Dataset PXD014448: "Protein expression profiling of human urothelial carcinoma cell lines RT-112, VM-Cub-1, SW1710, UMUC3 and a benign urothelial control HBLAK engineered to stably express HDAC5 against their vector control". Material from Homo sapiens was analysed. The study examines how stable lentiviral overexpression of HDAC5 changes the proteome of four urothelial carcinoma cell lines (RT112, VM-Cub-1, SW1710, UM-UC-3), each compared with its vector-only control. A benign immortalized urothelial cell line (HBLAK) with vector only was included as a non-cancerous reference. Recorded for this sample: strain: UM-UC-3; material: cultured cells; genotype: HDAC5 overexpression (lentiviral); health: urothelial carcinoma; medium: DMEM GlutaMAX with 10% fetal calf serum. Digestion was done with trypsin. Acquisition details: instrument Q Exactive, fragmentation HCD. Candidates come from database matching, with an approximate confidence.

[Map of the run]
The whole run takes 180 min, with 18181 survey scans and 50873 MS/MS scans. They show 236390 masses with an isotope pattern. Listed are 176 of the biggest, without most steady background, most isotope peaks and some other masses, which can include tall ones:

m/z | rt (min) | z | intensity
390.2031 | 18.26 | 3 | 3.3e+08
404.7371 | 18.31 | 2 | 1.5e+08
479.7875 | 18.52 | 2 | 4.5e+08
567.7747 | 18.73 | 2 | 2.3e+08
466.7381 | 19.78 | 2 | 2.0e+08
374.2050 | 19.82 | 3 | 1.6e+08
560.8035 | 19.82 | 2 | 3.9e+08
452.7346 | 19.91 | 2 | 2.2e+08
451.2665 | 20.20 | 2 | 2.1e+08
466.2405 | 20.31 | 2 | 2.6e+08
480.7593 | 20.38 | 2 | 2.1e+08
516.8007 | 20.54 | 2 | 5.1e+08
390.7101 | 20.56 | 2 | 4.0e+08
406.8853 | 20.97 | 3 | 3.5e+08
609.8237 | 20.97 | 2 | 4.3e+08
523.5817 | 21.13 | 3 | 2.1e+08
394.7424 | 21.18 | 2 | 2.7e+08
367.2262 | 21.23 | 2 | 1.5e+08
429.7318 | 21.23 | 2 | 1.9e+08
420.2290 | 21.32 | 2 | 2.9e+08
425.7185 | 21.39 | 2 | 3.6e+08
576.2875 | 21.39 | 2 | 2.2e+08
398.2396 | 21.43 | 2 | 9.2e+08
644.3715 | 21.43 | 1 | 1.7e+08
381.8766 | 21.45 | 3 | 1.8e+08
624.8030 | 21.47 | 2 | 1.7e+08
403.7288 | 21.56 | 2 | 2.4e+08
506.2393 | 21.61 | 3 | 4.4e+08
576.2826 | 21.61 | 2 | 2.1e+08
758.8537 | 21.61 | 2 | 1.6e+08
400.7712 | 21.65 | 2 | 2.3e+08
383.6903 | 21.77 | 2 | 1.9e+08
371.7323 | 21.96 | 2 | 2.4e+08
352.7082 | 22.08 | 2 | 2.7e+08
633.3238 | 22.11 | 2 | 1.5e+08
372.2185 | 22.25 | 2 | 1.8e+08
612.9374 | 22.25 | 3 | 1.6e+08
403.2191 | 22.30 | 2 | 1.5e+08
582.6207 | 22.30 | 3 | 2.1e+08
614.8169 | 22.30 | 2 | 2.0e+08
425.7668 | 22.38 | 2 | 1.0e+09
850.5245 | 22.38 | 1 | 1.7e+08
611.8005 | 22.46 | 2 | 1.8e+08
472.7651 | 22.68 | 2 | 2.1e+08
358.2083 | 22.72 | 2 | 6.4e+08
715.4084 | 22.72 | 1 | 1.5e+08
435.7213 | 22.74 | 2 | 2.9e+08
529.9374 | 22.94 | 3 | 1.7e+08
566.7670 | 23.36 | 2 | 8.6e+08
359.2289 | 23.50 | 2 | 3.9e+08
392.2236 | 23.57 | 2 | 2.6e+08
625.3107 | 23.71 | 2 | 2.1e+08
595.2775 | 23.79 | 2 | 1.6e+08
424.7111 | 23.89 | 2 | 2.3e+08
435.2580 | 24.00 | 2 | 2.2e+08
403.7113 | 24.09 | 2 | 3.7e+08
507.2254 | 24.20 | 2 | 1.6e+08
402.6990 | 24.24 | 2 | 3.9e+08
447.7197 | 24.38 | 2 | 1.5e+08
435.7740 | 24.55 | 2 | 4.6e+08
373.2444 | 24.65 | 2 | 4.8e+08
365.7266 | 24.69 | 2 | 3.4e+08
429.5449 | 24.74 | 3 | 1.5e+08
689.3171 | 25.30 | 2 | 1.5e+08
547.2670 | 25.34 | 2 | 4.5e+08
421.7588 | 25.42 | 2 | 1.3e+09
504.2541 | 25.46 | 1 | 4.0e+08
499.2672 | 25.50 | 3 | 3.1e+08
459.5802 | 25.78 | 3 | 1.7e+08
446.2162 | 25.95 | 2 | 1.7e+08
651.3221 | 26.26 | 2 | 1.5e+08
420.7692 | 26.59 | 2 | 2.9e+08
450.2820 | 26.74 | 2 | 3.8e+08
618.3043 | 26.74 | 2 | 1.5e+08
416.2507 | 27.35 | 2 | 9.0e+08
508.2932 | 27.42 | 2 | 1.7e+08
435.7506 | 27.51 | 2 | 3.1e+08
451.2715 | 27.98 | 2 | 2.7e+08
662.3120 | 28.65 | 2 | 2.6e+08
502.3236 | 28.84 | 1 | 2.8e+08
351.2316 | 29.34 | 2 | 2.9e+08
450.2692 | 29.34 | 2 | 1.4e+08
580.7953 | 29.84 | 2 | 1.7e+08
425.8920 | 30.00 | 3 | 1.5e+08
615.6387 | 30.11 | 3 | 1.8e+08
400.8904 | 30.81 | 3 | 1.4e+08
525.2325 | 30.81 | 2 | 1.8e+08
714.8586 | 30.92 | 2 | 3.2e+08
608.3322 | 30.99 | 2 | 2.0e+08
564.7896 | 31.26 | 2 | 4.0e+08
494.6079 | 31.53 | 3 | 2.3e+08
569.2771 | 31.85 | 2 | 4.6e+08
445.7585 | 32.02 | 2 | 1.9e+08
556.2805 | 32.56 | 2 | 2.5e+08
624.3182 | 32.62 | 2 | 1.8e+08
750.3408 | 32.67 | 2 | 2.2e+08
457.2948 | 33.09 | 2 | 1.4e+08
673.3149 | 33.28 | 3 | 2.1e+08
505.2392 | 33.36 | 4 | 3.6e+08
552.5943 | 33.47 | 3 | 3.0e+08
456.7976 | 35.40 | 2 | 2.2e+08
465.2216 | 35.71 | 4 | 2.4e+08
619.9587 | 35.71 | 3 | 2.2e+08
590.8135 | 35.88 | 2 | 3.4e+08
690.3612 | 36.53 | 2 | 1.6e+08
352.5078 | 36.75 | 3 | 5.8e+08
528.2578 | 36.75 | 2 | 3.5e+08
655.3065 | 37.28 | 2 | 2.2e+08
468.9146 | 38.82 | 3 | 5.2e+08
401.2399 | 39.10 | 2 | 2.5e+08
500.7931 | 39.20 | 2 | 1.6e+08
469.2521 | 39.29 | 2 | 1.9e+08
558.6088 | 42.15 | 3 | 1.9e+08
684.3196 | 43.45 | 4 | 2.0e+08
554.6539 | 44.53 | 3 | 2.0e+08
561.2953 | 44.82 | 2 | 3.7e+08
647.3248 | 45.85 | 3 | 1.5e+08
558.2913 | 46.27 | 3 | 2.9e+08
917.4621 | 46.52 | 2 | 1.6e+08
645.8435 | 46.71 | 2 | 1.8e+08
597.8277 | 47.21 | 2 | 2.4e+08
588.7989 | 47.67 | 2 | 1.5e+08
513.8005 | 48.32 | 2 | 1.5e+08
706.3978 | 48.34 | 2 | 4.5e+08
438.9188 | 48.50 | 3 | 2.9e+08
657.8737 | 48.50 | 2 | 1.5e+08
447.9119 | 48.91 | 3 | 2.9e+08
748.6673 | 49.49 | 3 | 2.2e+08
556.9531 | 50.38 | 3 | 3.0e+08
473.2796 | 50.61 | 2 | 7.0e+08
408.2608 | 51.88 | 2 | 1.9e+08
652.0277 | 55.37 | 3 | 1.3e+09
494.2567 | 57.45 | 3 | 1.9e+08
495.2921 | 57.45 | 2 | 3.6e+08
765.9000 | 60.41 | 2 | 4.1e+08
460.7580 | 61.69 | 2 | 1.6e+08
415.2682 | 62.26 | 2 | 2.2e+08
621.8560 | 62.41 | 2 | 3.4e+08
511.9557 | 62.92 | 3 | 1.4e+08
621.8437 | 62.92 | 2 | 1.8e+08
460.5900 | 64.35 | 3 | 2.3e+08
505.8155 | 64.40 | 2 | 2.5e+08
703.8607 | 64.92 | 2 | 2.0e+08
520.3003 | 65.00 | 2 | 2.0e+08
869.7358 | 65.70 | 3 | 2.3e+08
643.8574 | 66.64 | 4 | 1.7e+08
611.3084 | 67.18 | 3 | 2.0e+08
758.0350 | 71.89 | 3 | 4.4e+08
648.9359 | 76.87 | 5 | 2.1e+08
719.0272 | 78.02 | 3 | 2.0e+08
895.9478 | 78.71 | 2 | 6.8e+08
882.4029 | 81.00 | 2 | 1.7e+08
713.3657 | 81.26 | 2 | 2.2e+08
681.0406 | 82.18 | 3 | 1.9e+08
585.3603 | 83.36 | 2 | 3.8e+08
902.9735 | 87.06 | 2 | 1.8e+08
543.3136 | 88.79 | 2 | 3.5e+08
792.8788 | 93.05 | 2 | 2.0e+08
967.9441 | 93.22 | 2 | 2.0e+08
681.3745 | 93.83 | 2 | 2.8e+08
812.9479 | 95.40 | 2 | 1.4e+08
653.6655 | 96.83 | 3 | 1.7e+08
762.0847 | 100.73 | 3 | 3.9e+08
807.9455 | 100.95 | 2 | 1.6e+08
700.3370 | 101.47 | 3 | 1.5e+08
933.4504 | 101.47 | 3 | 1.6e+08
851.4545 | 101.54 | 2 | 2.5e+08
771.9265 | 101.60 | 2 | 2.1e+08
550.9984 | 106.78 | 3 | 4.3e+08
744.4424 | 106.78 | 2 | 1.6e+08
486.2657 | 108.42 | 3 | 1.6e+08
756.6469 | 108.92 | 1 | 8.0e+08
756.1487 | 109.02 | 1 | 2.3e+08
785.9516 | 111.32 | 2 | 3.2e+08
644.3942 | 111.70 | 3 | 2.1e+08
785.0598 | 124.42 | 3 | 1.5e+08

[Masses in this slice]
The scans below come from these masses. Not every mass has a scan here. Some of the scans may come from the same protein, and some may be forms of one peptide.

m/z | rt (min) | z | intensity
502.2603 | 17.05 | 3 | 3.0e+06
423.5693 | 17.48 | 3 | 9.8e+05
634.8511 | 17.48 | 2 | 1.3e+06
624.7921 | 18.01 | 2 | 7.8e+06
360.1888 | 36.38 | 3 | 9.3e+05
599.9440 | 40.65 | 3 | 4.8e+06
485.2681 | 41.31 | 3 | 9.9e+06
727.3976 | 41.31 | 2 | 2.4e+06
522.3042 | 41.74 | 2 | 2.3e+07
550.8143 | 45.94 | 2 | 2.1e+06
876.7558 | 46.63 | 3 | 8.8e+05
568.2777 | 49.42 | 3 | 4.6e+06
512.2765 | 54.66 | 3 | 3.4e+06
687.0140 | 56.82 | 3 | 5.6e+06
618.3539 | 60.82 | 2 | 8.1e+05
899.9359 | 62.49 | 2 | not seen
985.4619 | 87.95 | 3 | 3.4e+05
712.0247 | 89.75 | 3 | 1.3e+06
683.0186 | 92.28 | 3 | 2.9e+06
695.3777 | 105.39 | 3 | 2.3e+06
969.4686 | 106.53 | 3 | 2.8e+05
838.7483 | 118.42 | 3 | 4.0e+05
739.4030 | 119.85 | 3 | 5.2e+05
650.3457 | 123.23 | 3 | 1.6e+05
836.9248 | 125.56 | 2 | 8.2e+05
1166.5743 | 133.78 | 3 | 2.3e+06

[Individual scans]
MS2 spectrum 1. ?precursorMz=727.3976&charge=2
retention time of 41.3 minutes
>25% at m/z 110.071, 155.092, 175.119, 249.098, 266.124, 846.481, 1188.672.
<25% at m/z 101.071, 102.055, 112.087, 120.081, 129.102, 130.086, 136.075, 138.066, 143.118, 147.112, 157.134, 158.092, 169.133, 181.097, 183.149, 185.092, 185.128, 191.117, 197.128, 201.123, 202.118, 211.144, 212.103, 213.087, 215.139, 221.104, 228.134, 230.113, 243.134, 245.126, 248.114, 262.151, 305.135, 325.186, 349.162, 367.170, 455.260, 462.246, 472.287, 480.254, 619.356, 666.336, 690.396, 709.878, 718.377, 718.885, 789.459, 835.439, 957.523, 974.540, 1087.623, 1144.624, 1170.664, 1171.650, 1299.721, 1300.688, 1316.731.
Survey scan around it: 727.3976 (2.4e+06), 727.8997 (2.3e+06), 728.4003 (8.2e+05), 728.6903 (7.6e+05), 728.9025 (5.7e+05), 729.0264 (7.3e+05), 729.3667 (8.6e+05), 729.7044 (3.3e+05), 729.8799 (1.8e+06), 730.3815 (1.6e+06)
Likeliest peptide: HQTLQGVAFPISR (99%)
Protein: Twinfilin-1 (TWF1, Q12792)
Assignments: 175.12: y1 | 262.15: y2 | 472.29: y4 | 619.36: y5 | 690.40: y6 | 789.46: y7 | 846.48: y8 | 974.54: y9 | 1087.62: y10 | 1188.67: y11 | 1316.73: y12 | 266.12: b2 | 367.17: b3 | 480.25: b4 | 835.44: b8 | 158.09: y1-NH3 | 245.13: y2-NH3 | 455.26: y4-NH3 | 1170.66: y11-H2O | 1171.65: y11-NH3 | 248.11: b2-H2O | 249.10: b2-NH3 | 349.16: b3-H2O | 462.25: b4-H2O | 718.89: precursor-NH3++ | 183.15: PI-CO internal | 197.13: TL-H2O internal | 201.12: IS internal | 202.12: QT-CO internal | 211.14: PI internal | 212.10: QT-H2O internal | 215.14: TL internal | 228.13: GVA internal | 230.11: QT internal | 101.07: immonium Q | 110.07: immonium H | 112.09: immonium R-NH3 | 120.08: immonium F

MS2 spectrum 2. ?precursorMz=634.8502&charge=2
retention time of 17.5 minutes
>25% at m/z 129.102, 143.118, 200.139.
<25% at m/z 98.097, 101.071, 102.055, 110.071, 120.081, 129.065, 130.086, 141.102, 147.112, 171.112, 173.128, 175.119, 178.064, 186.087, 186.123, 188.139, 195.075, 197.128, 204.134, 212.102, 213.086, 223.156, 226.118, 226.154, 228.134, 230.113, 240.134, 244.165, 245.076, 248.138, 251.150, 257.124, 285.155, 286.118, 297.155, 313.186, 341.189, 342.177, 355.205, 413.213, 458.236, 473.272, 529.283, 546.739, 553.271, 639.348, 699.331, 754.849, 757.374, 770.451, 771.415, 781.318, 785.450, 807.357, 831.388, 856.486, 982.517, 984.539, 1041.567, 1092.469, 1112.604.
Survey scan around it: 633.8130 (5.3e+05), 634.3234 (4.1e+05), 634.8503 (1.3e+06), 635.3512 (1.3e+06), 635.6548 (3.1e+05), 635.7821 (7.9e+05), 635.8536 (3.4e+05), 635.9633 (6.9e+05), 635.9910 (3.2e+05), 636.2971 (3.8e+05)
Likeliest peptide: (+57.02)-VAGGAAPSKPASAK (90%)
Protein: Nucleolar and coiled-body phosphoprotein 1 (NOLC1, Q14978)
Assignments: 147.11: y1 | 473.27: y5 | 785.45: y8 | 856.49: y9 | 984.54: y11 | 1041.57: y12 | 1112.60: y13 | 228.13: b2 | 285.16: b3 | 342.18: b4 | 413.21: b5 | 130.09: y1-NH3 | 129.10: a1 | 200.14: a2 | 101.07: AG-CO internal | 129.07: AG internal | 186.09: AGG internal | 212.10: ASA-H2O internal | 226.15: KP internal | 230.11: ASA internal | 240.13: AAP internal | 257.12: AGGA internal | 297.16: GAAP internal | 313.19: PSK internal

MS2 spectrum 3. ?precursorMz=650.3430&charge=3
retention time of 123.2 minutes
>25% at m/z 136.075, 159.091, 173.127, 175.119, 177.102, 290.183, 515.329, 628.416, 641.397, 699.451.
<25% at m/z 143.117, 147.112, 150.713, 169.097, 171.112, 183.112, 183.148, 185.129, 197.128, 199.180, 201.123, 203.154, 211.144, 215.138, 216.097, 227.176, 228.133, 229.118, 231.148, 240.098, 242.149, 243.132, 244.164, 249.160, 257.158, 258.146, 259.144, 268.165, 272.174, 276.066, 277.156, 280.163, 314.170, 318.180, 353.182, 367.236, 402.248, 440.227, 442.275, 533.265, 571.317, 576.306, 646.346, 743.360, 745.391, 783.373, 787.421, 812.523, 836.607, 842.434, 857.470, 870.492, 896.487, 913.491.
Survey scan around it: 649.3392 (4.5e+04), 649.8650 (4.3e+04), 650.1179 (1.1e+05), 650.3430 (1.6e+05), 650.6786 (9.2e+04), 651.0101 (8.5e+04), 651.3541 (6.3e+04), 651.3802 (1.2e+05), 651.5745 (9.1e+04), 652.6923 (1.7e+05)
Likeliest peptide: (+57.02)-FLSQIESDC(+57.02)LALLQVR (70%)
Protein: Hexokinase-2 (HK2, P52789), if the peptide is right
Assignments: 175.12: y1 | 402.25: y3 | 515.33: y4 | 628.42: y5 | 699.45: y6 | 812.52: y7 | 318.18: b2 | 533.27: b4 | 646.35: b5 | 257.16: y2-NH3 | 177.10: a1 | 290.18: a2

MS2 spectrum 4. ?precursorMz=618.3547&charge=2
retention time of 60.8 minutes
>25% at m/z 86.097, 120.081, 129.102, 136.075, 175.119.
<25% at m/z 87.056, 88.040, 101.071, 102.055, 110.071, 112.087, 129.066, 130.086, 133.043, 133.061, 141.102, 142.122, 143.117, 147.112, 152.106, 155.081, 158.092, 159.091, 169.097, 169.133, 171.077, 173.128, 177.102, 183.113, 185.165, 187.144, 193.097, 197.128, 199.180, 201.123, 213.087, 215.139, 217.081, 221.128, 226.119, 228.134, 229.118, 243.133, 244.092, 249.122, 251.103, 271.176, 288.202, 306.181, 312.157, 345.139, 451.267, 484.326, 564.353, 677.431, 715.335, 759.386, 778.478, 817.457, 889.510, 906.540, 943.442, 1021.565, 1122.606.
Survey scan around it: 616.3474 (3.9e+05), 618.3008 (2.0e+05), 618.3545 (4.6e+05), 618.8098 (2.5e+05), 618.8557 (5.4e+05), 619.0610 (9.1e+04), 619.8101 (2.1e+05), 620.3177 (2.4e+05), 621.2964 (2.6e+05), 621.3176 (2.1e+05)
Likeliest peptide: LTDQTLIYLR (99%)
Protein: Lysine-specific demethylase 2A (KDM2A, Q9Y2K7)
Assignments: 175.12: y1 | 288.20: y2 | 451.27: y3 | 564.35: y4 | 677.43: y5 | 778.48: y6 | 906.54: y7 | 1021.57: y8 | 1122.61: y9 | 215.14: b2 | 158.09: y1-NH3 | 271.18: y2-NH3 | 889.51: y7-NH3 | 197.13: b2-H2O | 312.16: b3-H2O | 187.14: a2 | 217.08: TD internal | 244.09: DQ internal | 345.14: TDQ internal | 86.10: immonium L/I | 88.04: immonium D | 101.07: immonium Q | 112.09: immonium R-NH3 | 136.08: immonium Y

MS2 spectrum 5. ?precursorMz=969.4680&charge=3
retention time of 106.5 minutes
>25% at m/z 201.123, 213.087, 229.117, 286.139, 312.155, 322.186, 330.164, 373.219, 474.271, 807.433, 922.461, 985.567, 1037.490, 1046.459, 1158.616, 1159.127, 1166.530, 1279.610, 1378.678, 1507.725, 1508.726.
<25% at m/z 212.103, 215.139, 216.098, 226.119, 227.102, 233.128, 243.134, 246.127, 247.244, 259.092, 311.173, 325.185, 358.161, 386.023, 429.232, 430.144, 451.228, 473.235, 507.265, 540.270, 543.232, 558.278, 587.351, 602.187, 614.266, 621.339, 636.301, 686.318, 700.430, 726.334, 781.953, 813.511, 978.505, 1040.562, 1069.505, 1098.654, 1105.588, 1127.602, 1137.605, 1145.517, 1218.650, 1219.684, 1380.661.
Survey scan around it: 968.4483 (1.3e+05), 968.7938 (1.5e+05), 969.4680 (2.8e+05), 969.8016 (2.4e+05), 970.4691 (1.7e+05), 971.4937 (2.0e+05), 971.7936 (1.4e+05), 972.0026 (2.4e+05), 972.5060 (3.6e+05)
Likeliest peptide: (+57.02)-SSLQYSSPAPDGC(+57.02)GDQTLGDLLLTPTR (35%)
Protein: Trifunctional purine biosynthetic protein adenosine-3 (GART, P22102), if the peptide is right
Assignments: 373.22: y3 | 474.27: y4 | 587.35: y5 | 700.43: y6 | 813.51: y7 | 985.57: y9 | 1098.65: y10 | 473.24: b4 | 636.30: b5

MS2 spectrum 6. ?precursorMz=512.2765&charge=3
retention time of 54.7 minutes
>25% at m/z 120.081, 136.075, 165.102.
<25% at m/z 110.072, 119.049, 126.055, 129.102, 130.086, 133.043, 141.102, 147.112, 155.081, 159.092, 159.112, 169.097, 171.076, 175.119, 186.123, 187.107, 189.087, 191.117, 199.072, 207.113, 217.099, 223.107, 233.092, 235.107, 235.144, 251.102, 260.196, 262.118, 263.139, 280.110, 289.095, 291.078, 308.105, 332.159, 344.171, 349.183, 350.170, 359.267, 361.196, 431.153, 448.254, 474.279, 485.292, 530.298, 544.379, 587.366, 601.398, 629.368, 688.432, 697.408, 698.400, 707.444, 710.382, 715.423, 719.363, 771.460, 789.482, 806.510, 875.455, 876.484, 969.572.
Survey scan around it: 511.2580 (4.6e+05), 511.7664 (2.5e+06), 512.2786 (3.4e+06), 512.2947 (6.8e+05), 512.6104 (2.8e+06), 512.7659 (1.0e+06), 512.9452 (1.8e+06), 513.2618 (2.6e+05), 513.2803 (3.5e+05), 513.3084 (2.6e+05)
Likeliest peptide: ESYSVYVYK(+57.02)VLK (75%)
Protein: Histone H2B type 1-D (H2BC5, P58876) (or a close relative), if the peptide is right
Assignments: 147.11: y1 | 260.20: y2 | 359.27: y3 | 544.38: y4 | 707.44: y5 | 806.51: y6 | 969.57: y7 | 485.29: y7++ | 129.10: y1-H2O | 130.09: y1-NH3 | 789.48: y6-NH3 | 199.07: b2-H2O | 189.09: a2 | 332.16: YSV-H2O internal | 350.17: YSV internal | 448.25: VYK(+57.02) internal | 136.08: immonium Y

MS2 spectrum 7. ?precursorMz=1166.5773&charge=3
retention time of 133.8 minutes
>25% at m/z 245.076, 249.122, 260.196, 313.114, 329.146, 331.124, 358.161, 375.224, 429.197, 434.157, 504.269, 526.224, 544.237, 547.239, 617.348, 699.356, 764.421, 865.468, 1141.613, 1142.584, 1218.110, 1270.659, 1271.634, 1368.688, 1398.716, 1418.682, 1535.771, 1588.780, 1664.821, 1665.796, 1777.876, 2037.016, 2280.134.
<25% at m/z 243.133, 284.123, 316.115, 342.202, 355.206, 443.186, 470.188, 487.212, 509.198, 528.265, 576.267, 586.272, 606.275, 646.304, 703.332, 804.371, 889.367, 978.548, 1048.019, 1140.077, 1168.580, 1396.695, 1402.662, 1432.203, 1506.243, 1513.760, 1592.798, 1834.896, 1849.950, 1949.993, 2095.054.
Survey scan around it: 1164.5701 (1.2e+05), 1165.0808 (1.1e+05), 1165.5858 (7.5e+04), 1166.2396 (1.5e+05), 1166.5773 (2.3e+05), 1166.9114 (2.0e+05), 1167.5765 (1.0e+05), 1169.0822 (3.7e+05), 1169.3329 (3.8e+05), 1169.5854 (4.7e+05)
Likeliest peptide: SEVPEDLAGFIELFQTPSHTKESMTNEKTTK at M+3 (35%); else IIDEDEEVEADRNVNHLPSLVLSDTM(+15.99)KTGLK at M+1 (5%)
More than one sequence is compatible with the scan.
Protein: Proliferation marker protein Ki-67 (MKI67, P46013), if the peptide is right
Assignments for the leading candidate: 699.36: y12++ | 2095.05: y18 | 1048.02: y18++ | 576.27: y10-NH3++ | 1665.80: b30-H2O++

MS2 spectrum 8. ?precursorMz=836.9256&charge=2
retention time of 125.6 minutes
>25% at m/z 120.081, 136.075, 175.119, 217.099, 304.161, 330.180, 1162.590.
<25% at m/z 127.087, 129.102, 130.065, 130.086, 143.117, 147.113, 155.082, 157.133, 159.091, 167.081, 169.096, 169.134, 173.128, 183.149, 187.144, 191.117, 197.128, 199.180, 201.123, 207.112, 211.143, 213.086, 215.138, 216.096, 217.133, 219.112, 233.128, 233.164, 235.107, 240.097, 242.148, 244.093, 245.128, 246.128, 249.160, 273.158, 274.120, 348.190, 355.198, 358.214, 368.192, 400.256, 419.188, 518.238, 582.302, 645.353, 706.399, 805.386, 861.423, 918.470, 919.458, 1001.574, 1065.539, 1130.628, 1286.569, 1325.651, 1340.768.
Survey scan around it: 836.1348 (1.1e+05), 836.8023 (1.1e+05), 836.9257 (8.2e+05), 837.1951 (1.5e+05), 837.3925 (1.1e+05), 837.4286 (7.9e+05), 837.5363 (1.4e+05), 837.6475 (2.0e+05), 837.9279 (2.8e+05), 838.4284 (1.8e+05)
Likeliest peptide: FSLYPFLC(+57.02)LLDER (99%)
Protein: DNA-directed RNA polymerase, mitochondrial (POLRMT, O00411)
Assignments: 175.12: y1 | 304.16: y2 | 419.19: y3 | 645.35: y5 | 805.39: y6 | 918.47: y7 | 1065.54: y8 | 1162.59: y9 | 1325.65: y10 | 235.11: b2 | 348.19: b3 | 217.10: b2-H2O | 330.18: b3-H2O | 207.11: a2 | 173.13: SL-CO internal | 201.12: SL internal | 217.13: PF-CO internal | 245.13: PF internal | 246.13: LC(+57.02)-CO internal | 274.12: LC(+57.02) internal | 358.21: PFL internal | 518.24: PFLC(+57.02) internal | 120.08: immonium F | 136.08: immonium Y

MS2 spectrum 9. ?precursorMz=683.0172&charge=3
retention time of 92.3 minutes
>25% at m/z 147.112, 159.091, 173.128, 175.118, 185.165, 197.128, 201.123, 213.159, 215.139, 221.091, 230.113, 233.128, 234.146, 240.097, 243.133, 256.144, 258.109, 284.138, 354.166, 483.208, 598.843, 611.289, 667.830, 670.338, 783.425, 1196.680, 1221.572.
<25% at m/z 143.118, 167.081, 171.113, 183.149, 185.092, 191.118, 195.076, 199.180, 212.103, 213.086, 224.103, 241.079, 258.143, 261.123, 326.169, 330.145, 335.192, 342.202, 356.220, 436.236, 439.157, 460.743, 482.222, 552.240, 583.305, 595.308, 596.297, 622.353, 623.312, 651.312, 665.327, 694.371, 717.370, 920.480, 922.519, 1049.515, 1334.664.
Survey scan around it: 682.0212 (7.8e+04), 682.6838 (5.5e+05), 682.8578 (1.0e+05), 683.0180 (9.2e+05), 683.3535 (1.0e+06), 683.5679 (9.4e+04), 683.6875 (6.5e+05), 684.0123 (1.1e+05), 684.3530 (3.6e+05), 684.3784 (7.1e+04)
Likeliest peptide: QELEIVIGDEHISFTTSK at M+1 (90%)
Protein: Protein mago nashi homolog 2 (MAGOHB, Q96A72) (or a close relative)
Assignments: 147.11: y1 | 234.15: y2 | 335.19: y3 | 436.24: y4 | 583.31: y5 | 670.34: y6 | 783.43: y7 | 920.48: y8 | 460.74: y8++ | 1049.52: y9 | 1221.57: y11 | 611.29: y11++ | 1334.66: y12 | 667.83: y12++ | 717.37: y13++ | 258.11: b2 | 240.10: b2-H2O | 241.08: b2-NH3 | 354.17: b3-NH3 | 482.22: b4-H2O | 483.21: b4-NH3 | 595.31: b5-H2O | 596.30: b5-NH3 | 694.37: b6-H2O | 623.31: b11-H2O++ | 230.11: a2 | 143.12: IG-CO internal | 171.11: IG internal | 173.13: IS-CO internal | 185.17: IV-CO internal | 201.12: IS internal | 213.16: IV internal | 215.14: EL-CO internal | 243.13: EL internal | 342.20: EIV internal | 356.22: LEI internal | 439.16: GDEH internal

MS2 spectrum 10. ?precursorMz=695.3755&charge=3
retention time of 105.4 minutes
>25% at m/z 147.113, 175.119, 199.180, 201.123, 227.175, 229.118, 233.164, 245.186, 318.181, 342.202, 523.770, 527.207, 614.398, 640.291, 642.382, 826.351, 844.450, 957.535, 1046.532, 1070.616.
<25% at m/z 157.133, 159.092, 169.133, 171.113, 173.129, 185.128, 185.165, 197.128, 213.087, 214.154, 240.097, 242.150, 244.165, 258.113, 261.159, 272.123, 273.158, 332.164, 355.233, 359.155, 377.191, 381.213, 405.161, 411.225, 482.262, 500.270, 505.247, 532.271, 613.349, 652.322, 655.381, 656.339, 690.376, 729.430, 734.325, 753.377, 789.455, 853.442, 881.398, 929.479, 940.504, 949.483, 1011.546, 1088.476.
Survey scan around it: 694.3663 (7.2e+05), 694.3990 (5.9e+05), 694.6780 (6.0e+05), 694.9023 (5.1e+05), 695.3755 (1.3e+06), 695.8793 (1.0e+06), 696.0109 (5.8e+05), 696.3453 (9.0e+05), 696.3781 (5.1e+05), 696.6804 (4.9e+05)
Likeliest peptide: no confident match

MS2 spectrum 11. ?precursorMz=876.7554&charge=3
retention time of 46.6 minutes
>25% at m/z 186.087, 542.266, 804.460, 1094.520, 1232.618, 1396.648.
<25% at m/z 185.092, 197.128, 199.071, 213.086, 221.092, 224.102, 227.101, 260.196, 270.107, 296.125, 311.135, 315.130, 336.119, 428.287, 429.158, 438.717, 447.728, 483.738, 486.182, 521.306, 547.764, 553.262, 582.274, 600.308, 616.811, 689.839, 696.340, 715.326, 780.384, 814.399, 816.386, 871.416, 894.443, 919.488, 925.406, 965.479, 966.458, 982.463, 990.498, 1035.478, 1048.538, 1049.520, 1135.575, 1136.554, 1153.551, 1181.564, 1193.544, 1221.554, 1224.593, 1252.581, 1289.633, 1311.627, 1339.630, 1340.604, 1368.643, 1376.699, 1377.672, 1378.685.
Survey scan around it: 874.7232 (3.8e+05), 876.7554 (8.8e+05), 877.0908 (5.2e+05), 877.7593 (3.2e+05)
Likeliest peptide: (+57.02)-AGEARPGPTAESASGPSEDPSVNFLK (70%)
Protein: Sequestosome-1 (SQSTM1, Q13501), if the peptide is right
Assignments: 260.20: y2 | 521.31: y4 | 804.46: y7 | 919.49: y8 | 1048.54: y9 | 1135.58: y10 | 1232.62: y11 | 616.81: y11++ | 1289.63: y12 | 186.09: b2 | 315.13: b3 | 542.27: b5 | 696.34: b7 | 894.44: b9 | 447.73: b9++ | 965.48: b10 | 1094.52: b11 | 547.76: b11++ | 1181.56: b12 | 1252.58: b13 | 1339.63: b14 | 1396.65: b15 | 1035.48: y21-NH3++ | 438.72: b9-H2O++ | 582.27: b12-H2O++ | 1153.55: a12 | 1224.59: a13 | 1311.63: a14 | 1368.64: a15 | 185.09: PS internal | 213.09: DP internal | 553.26: PGPTAE internal

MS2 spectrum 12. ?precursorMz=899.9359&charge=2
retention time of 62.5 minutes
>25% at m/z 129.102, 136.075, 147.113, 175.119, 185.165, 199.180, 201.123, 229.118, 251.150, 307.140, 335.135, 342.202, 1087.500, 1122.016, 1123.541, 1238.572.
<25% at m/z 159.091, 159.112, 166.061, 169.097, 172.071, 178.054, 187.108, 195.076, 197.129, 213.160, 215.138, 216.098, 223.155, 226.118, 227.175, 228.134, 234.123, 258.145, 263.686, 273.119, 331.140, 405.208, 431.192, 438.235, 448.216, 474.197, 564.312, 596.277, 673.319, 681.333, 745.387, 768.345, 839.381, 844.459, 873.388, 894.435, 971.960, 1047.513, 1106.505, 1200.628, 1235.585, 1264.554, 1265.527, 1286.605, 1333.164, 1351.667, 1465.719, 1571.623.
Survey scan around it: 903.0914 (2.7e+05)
Likeliest peptide: (+57.02)-NYILDQTNVYGSAQR (85%)
Protein: Heterogeneous nuclear ribonucleoprotein U-like protein 1 (HNRNPUL1, Q9BUJ2)
Assignments: 175.12: y1 | 681.33: y6 | 894.44: y8 | 1123.54: y10 | 1238.57: y11 | 1351.67: y12 | 172.07: b1 | 335.14: b2 | 448.22: b3 | 1106.51: y10-NH3 | 431.19: b3-NH3 | 307.14: a2 | 216.10: GSA internal | 342.20: ILD internal | 136.08: immonium Y

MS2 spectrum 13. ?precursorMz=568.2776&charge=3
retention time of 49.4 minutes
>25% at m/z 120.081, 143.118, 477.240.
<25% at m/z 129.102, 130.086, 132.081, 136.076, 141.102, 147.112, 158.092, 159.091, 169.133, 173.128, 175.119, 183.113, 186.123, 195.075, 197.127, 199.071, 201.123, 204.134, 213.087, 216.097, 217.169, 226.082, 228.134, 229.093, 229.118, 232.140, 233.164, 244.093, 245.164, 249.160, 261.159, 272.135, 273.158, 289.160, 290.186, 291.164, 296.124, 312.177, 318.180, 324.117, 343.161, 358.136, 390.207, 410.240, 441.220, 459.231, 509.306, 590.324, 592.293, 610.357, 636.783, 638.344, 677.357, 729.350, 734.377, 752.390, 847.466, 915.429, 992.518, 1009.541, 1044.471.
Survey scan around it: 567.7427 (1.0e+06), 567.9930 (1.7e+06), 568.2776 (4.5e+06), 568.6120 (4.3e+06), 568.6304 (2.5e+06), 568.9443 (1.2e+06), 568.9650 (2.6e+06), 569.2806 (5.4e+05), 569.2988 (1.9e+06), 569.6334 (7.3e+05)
Likeliest peptide: (+57.02)-IFINNEWHDSVSGK (70%)
Protein: Aldehyde dehydrogenase 1A1 (ALDH1A1, P00352), if the peptide is right
Assignments: 147.11: y1 | 204.13: y2 | 291.16: y3 | 592.29: y6 | 729.35: y7 | 915.43: y8 | 1044.47: y9 | 636.78: y11++ | 318.18: b2 | 129.10: y1-H2O | 130.09: y1-NH3 | 186.12: y2-H2O | 273.16: y3-H2O | 143.12: a1 | 290.19: a2 | 358.14: NNE internal | 120.08: immonium F | 159.09: immonium W

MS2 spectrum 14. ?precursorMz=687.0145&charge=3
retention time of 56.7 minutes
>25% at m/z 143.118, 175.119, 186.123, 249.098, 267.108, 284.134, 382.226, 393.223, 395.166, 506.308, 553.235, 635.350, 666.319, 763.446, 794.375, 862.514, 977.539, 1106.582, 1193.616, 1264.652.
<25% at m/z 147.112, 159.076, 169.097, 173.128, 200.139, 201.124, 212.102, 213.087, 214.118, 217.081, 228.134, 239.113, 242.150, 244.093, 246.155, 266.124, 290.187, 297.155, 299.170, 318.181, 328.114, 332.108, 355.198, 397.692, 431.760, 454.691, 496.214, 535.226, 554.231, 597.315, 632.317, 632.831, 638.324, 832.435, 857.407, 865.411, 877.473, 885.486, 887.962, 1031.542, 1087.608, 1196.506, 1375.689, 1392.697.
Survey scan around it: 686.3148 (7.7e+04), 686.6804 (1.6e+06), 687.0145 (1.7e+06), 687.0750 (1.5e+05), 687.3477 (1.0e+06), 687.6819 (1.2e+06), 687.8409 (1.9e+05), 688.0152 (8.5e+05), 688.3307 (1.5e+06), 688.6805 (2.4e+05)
Likeliest peptide: (+43.01)-SHQTGIQASEDVKEIFAR (80%)
Protein: Twinfilin-1 (TWF1, Q12792), if the peptide is right
Assignments: 175.12: y1 | 246.16: y2 | 393.22: y3 | 506.31: y4 | 635.35: y5 | 318.18: y5++ | 763.45: y6 | 382.23: y6++ | 862.51: y7 | 431.76: y7++ | 977.54: y8 | 1106.58: y9 | 1193.62: y10 | 597.32: y10++ | 1264.65: y11 | 632.83: y11++ | 832.44: y15++ | 554.23: b5 | 1375.69: y12-NH3 | 159.08: TG internal | 217.08: SE internal | 242.15: IQ internal | 266.12: HQ internal | 299.17: GIQ internal | 332.11: SED internal

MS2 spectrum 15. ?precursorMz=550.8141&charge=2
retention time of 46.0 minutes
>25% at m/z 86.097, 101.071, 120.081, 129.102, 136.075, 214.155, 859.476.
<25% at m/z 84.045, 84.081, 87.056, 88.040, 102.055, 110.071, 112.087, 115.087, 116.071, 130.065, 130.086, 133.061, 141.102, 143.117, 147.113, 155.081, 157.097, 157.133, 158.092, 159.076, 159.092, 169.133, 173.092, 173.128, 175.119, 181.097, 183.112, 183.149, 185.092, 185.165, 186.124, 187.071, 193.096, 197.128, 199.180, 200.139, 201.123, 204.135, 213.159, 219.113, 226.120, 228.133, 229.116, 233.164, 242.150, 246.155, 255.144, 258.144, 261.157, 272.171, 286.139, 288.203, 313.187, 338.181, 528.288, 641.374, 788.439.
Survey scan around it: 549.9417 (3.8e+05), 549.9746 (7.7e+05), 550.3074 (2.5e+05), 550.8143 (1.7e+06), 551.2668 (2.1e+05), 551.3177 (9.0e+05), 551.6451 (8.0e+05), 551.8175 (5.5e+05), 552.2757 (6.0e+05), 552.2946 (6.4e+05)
Likeliest peptide: (+57.02)-AIAFLQQPR (65%)
Protein: Trifunctional purine biosynthetic protein adenosine-3 (GART, P22102), if the peptide is right
Assignments: 175.12: y1 | 272.17: y2 | 528.29: y4 | 641.37: y5 | 788.44: y6 | 859.48: y7 | 242.15: b2 | 313.19: b3 | 158.09: y1-NH3 | 255.14: y2-NH3 | 101.07: a1 | 214.16: a2 | 219.11: AF internal | 226.12: QP internal | 233.16: FL-CO internal | 261.16: FL internal | 84.05: immonium Q-NH3 | 86.10: immonium L/I | 112.09: immonium R-NH3 | 120.08: immonium F

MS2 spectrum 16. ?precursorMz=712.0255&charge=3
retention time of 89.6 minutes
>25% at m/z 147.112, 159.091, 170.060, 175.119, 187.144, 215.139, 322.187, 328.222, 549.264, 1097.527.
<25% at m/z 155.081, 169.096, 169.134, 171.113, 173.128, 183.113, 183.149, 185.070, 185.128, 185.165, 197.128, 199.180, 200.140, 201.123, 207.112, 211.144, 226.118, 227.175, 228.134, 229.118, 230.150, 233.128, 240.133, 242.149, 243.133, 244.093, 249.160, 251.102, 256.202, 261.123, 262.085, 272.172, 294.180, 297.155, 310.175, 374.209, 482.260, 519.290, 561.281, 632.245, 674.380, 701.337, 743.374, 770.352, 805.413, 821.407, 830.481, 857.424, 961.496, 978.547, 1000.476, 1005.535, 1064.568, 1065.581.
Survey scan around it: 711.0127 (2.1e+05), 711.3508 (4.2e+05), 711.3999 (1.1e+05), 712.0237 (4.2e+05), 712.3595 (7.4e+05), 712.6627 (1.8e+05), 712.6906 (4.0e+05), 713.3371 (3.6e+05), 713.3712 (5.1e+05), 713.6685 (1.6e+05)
Likeliest peptide: TIIITC(+57.02)SFTPGSC(+57.02)TLTAYK (90%)
Protein: Pre-mRNA-processing-splicing factor 8 (PRPF8, Q6P2Q9)
Assignments: 147.11: y1 | 310.18: y2 | 482.26: y4 | 1000.48: y9 | 1097.53: y10 | 549.26: y10++ | 215.14: b2 | 328.22: b3 | 197.13: b2-H2O | 187.14: a2

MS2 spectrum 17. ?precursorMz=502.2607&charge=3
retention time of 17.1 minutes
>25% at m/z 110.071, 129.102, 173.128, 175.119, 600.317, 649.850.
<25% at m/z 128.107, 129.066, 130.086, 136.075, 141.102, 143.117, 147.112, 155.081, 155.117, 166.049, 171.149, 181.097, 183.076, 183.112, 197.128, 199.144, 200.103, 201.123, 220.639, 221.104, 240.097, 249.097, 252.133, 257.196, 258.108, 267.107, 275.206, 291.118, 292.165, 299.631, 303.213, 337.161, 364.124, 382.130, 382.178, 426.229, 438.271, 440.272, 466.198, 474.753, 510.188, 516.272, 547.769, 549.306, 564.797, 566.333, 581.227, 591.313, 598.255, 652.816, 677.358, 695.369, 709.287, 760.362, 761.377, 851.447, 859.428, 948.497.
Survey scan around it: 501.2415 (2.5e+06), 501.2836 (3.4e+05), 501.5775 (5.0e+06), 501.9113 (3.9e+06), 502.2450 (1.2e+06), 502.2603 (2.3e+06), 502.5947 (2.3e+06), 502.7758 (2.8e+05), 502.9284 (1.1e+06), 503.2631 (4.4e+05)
Likeliest peptide: TVAPM(+57.02)PPAQDHKR (70%)
Protein: Trifunctional purine biosynthetic protein adenosine-3 (GART, P22102), if the peptide is right
Assignments: 175.12: y1 | 303.21: y2 | 440.27: y3 | 220.64: y3++ | 851.45: y7 | 426.23: y7++ | 948.50: y8 | 474.75: y8++ | 201.12: b2 | 183.11: b2-H2O | 173.13: a2 | 110.07: immonium H

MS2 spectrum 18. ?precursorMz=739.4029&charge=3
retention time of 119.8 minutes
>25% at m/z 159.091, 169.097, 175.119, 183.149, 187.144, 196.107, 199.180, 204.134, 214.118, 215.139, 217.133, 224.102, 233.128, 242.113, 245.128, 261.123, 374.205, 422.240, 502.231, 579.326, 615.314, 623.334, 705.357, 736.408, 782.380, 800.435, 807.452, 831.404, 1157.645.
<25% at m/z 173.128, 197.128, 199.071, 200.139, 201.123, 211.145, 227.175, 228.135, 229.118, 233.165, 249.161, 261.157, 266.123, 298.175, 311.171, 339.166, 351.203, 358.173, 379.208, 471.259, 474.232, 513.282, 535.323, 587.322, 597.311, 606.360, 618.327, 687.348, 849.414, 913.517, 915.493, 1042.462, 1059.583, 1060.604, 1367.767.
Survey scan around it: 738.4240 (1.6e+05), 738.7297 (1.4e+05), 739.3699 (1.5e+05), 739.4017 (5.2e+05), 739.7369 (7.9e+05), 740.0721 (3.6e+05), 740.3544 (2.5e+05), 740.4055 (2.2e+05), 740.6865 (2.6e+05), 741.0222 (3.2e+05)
Likeliest peptide: (+57.02)-SPPYIFSPIPFLGHAIAFGK (75%)
Protein: Lanosterol 14-alpha demethylase (CYP51A1, Q16850), if the peptide is right
Assignments: 204.13: y2 | 351.20: y3 | 422.24: y4 | 535.32: y5 | 606.36: y6 | 800.44: y8 | 913.52: y9 | 1157.65: y11 | 579.33: y11++ | 242.11: b2 | 339.17: b3 | 502.23: b4 | 615.31: b5 | 849.41: b7 | 224.10: b2-H2O | 831.40: b7-H2O | 214.12: a2 | 311.17: a3 | 474.23: a4 | 587.32: a5 | 266.12: GHA internal | 298.18: SPI internal | 358.17: PPY internal | 374.21: PYI internal | 379.21: LGHA internal | 471.26: PPYI internal | 618.33: PPYIF internal | 623.33: PFLGHA internal | 705.36: PPYIFS internal

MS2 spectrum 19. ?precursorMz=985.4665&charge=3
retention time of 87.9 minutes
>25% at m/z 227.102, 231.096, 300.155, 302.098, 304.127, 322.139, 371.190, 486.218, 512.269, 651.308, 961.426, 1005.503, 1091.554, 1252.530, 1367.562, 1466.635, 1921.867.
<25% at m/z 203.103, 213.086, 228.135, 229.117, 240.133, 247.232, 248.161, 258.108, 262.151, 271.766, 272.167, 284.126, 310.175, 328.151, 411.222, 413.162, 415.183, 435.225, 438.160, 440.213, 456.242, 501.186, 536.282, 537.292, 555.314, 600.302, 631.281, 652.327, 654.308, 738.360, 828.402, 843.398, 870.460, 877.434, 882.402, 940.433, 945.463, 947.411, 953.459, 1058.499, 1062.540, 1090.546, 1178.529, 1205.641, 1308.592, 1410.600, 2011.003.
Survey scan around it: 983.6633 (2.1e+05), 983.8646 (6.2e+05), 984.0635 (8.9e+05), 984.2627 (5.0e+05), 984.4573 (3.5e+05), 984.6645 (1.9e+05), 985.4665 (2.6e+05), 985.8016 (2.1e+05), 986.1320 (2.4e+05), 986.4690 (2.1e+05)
Likeliest peptide: ALDADIYSAIPTEKVDGTC(+57.02)C(+57.02)YVTTYK (90%)
Protein: RNA ligase 1 (RLIG1, Q8N999)
Assignments: 310.18: y2 | 411.22: y3 | 512.27: y4 | 1252.53: y10 | 1367.56: y11 | 1466.64: y12 | 1921.87: y16 | 961.43: y16++ | 1178.53: y20++ | 300.16: b3 | 371.19: b4 | 486.22: b5 | 302.10: DAD internal | 304.13: YSA-H2O internal | 322.14: YSA internal | 328.15: PTE internal | 415.18: LDAD internal | 435.23: IYSA internal | 456.24: PTEK internal | 555.31: PTEKV internal

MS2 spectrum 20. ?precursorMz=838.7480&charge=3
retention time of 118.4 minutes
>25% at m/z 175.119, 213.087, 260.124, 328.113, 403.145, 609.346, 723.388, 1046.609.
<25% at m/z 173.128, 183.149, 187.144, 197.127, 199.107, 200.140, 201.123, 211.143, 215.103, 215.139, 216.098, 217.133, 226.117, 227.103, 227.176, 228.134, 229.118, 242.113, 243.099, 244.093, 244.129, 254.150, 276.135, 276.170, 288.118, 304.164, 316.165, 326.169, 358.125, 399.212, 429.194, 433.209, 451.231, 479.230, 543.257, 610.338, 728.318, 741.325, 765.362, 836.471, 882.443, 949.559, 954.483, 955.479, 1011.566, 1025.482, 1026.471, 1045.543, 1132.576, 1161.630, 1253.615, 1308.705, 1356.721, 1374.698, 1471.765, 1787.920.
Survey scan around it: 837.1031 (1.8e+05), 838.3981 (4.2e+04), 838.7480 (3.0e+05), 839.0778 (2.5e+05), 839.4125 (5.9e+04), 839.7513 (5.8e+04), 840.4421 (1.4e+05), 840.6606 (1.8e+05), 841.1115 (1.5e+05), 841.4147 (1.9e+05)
Likeliest peptide: (+57.02)-TEDPDLPAFYFDPLINPISHR (70%)
Protein: Pre-mRNA-processing-splicing factor 8 (PRPF8, Q6P2Q9), if the peptide is right
Assignments: 175.12: y1 | 399.21: y3 | 609.35: y5 | 723.39: y6 | 836.47: y7 | 949.56: y8 | 1046.61: y9 | 1161.63: y10 | 1308.71: y11 | 1471.77: y12 | 288.12: b2 | 403.15: b3 | 260.12: a2 | 173.13: IS-CO internal | 183.15: LP-CO internal | 200.14: IN-CO internal | 201.12: IS internal | 211.14: LP internal | 213.09: DP internal | 227.18: LI internal | 228.13: IN internal | 229.12: DL internal | 316.17: PAF internal | 326.17: PDL internal | 328.11: DPD internal | 479.23: PAFY internal | 741.33: PAFYFD internal

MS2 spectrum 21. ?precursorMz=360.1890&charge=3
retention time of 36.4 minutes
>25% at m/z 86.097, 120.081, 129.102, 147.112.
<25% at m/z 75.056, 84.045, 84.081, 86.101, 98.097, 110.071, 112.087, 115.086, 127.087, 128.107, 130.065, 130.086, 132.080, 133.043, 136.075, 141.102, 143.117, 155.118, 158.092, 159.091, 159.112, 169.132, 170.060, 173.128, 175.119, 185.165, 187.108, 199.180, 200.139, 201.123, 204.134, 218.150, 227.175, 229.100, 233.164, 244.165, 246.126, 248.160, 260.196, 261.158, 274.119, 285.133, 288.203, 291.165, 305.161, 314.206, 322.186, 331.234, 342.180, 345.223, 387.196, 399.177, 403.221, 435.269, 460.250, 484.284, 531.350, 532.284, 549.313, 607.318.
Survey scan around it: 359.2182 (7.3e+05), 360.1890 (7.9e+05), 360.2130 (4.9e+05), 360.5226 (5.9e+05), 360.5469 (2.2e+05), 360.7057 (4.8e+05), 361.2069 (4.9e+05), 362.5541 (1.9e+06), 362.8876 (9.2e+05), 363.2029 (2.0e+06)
Likeliest peptide: C(+57.02)LFNHFLK (60%)
Protein: RNA ligase 1 (RLIG1, Q8N999), if the peptide is right
Assignments: 147.11: y1 | 260.20: y2 | 204.13: y3++ | 403.22: y6++ | 274.12: b2 | 129.10: y1-H2O | 130.09: y1-NH3 | 133.04: a1 | 246.13: a2 | 399.18: FNH internal | 84.08: immonium K-NH3 | 86.10: immonium L/I | 110.07: immonium H | 120.08: immonium F

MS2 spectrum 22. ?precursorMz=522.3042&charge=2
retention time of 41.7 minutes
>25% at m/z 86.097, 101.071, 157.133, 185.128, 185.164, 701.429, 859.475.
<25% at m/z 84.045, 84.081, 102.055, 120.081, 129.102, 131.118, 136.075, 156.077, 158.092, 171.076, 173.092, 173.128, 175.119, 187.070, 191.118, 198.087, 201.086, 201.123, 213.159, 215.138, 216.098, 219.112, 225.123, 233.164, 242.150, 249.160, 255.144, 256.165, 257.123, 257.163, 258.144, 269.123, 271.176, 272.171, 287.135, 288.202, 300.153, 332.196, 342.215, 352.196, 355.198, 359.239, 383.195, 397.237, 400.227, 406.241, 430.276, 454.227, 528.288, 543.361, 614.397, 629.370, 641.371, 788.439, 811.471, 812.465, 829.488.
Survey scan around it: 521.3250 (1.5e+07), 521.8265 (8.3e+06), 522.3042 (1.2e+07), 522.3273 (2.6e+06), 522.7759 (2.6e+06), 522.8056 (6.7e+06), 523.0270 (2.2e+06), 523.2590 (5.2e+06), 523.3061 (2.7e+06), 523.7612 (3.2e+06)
Likeliest peptide: AIAFLQQPR (99%)
Protein: Trifunctional purine biosynthetic protein adenosine-3 (GART, P22102)
Assignments: 175.12: y1 | 272.17: y2 | 400.23: y3 | 528.29: y4 | 641.37: y5 | 788.44: y6 | 859.48: y7 | 185.13: b2 | 256.17: b3 | 158.09: y1-NH3 | 255.14: y2-NH3 | 157.13: a2 | 191.12: AF-CO internal | 219.11: AF internal | 242.15: LQ internal | 257.12: QQ internal | 332.20: IAF internal | 84.05: immonium Q-NH3 | 86.10: immonium L/I | 101.07: immonium Q | 120.08: immonium F
Probably mixed in: VLQSALAAIR [z=2] - 213.16: b2 | 288.20: y2 | 359.24: y3 | 430.28: y4 | 543.36: y5 | 614.40: y6 | 701.43: y7 | 829.49: y8

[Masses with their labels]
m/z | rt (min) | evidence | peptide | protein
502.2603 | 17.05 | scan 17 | TVAPM(+57.02)PPAQDHKR (uncertain) | GART, if the peptide is right
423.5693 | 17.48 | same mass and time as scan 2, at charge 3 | (+57.02)-VAGGAAPSKPASAK | NOLC1
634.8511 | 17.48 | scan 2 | (+57.02)-VAGGAAPSKPASAK | NOLC1
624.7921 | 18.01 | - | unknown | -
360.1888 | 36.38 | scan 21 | C(+57.02)LFNHFLK (uncertain) | RLIG1, if the peptide is right
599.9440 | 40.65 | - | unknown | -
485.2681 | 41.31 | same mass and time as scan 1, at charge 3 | HQTLQGVAFPISR | TWF1
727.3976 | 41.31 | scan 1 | HQTLQGVAFPISR | TWF1
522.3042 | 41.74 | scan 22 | AIAFLQQPR | GART
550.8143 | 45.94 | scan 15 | (+57.02)-AIAFLQQPR (uncertain) | GART, if the peptide is right
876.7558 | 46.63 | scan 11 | (+57.02)-AGEARPGPTAESASGPSEDPSVNFLK (uncertain) | SQSTM1, if the peptide is right
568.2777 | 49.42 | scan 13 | (+57.02)-IFINNEWHDSVSGK (uncertain) | ALDH1A1, if the peptide is right
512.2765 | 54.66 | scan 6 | ESYSVYVYK(+57.02)VLK (uncertain) | H2BC5 (or a close relative), if the peptide is right
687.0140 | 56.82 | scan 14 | (+43.01)-SHQTGIQASEDVKEIFAR (uncertain) | TWF1, if the peptide is right
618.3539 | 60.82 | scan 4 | LTDQTLIYLR | KDM2A
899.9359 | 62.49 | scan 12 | (+57.02)-NYILDQTNVYGSAQR | HNRNPUL1
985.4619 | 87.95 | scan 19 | ALDADIYSAIPTEKVDGTC(+57.02)C(+57.02)YVTTYK | RLIG1
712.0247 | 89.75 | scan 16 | TIIITC(+57.02)SFTPGSC(+57.02)TLTAYK | PRPF8
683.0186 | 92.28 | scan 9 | QELEIVIGDEHISFTTSK at M+1 | MAGOHB (or a close relative)
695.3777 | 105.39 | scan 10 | unknown | -
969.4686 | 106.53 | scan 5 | (+57.02)-SSLQYSSPAPDGC(+57.02)GDQTLGDLLLTPTR (only a guess) | GART, if the peptide is right
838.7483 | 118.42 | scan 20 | (+57.02)-TEDPDLPAFYFDPLINPISHR (uncertain) | PRPF8, if the peptide is right
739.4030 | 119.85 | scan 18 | (+57.02)-SPPYIFSPIPFLGHAIAFGK (uncertain) | CYP51A1, if the peptide is right
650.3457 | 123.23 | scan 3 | (+57.02)-FLSQIESDC(+57.02)LALLQVR (uncertain) | HK2, if the peptide is right
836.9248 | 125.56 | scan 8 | FSLYPFLC(+57.02)LLDER | POLRMT
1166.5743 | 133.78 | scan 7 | SEVPEDLAGFIELFQTPSHTKESMTNEKTTK at M+3 (only a guess) | MKI67, if the peptide is right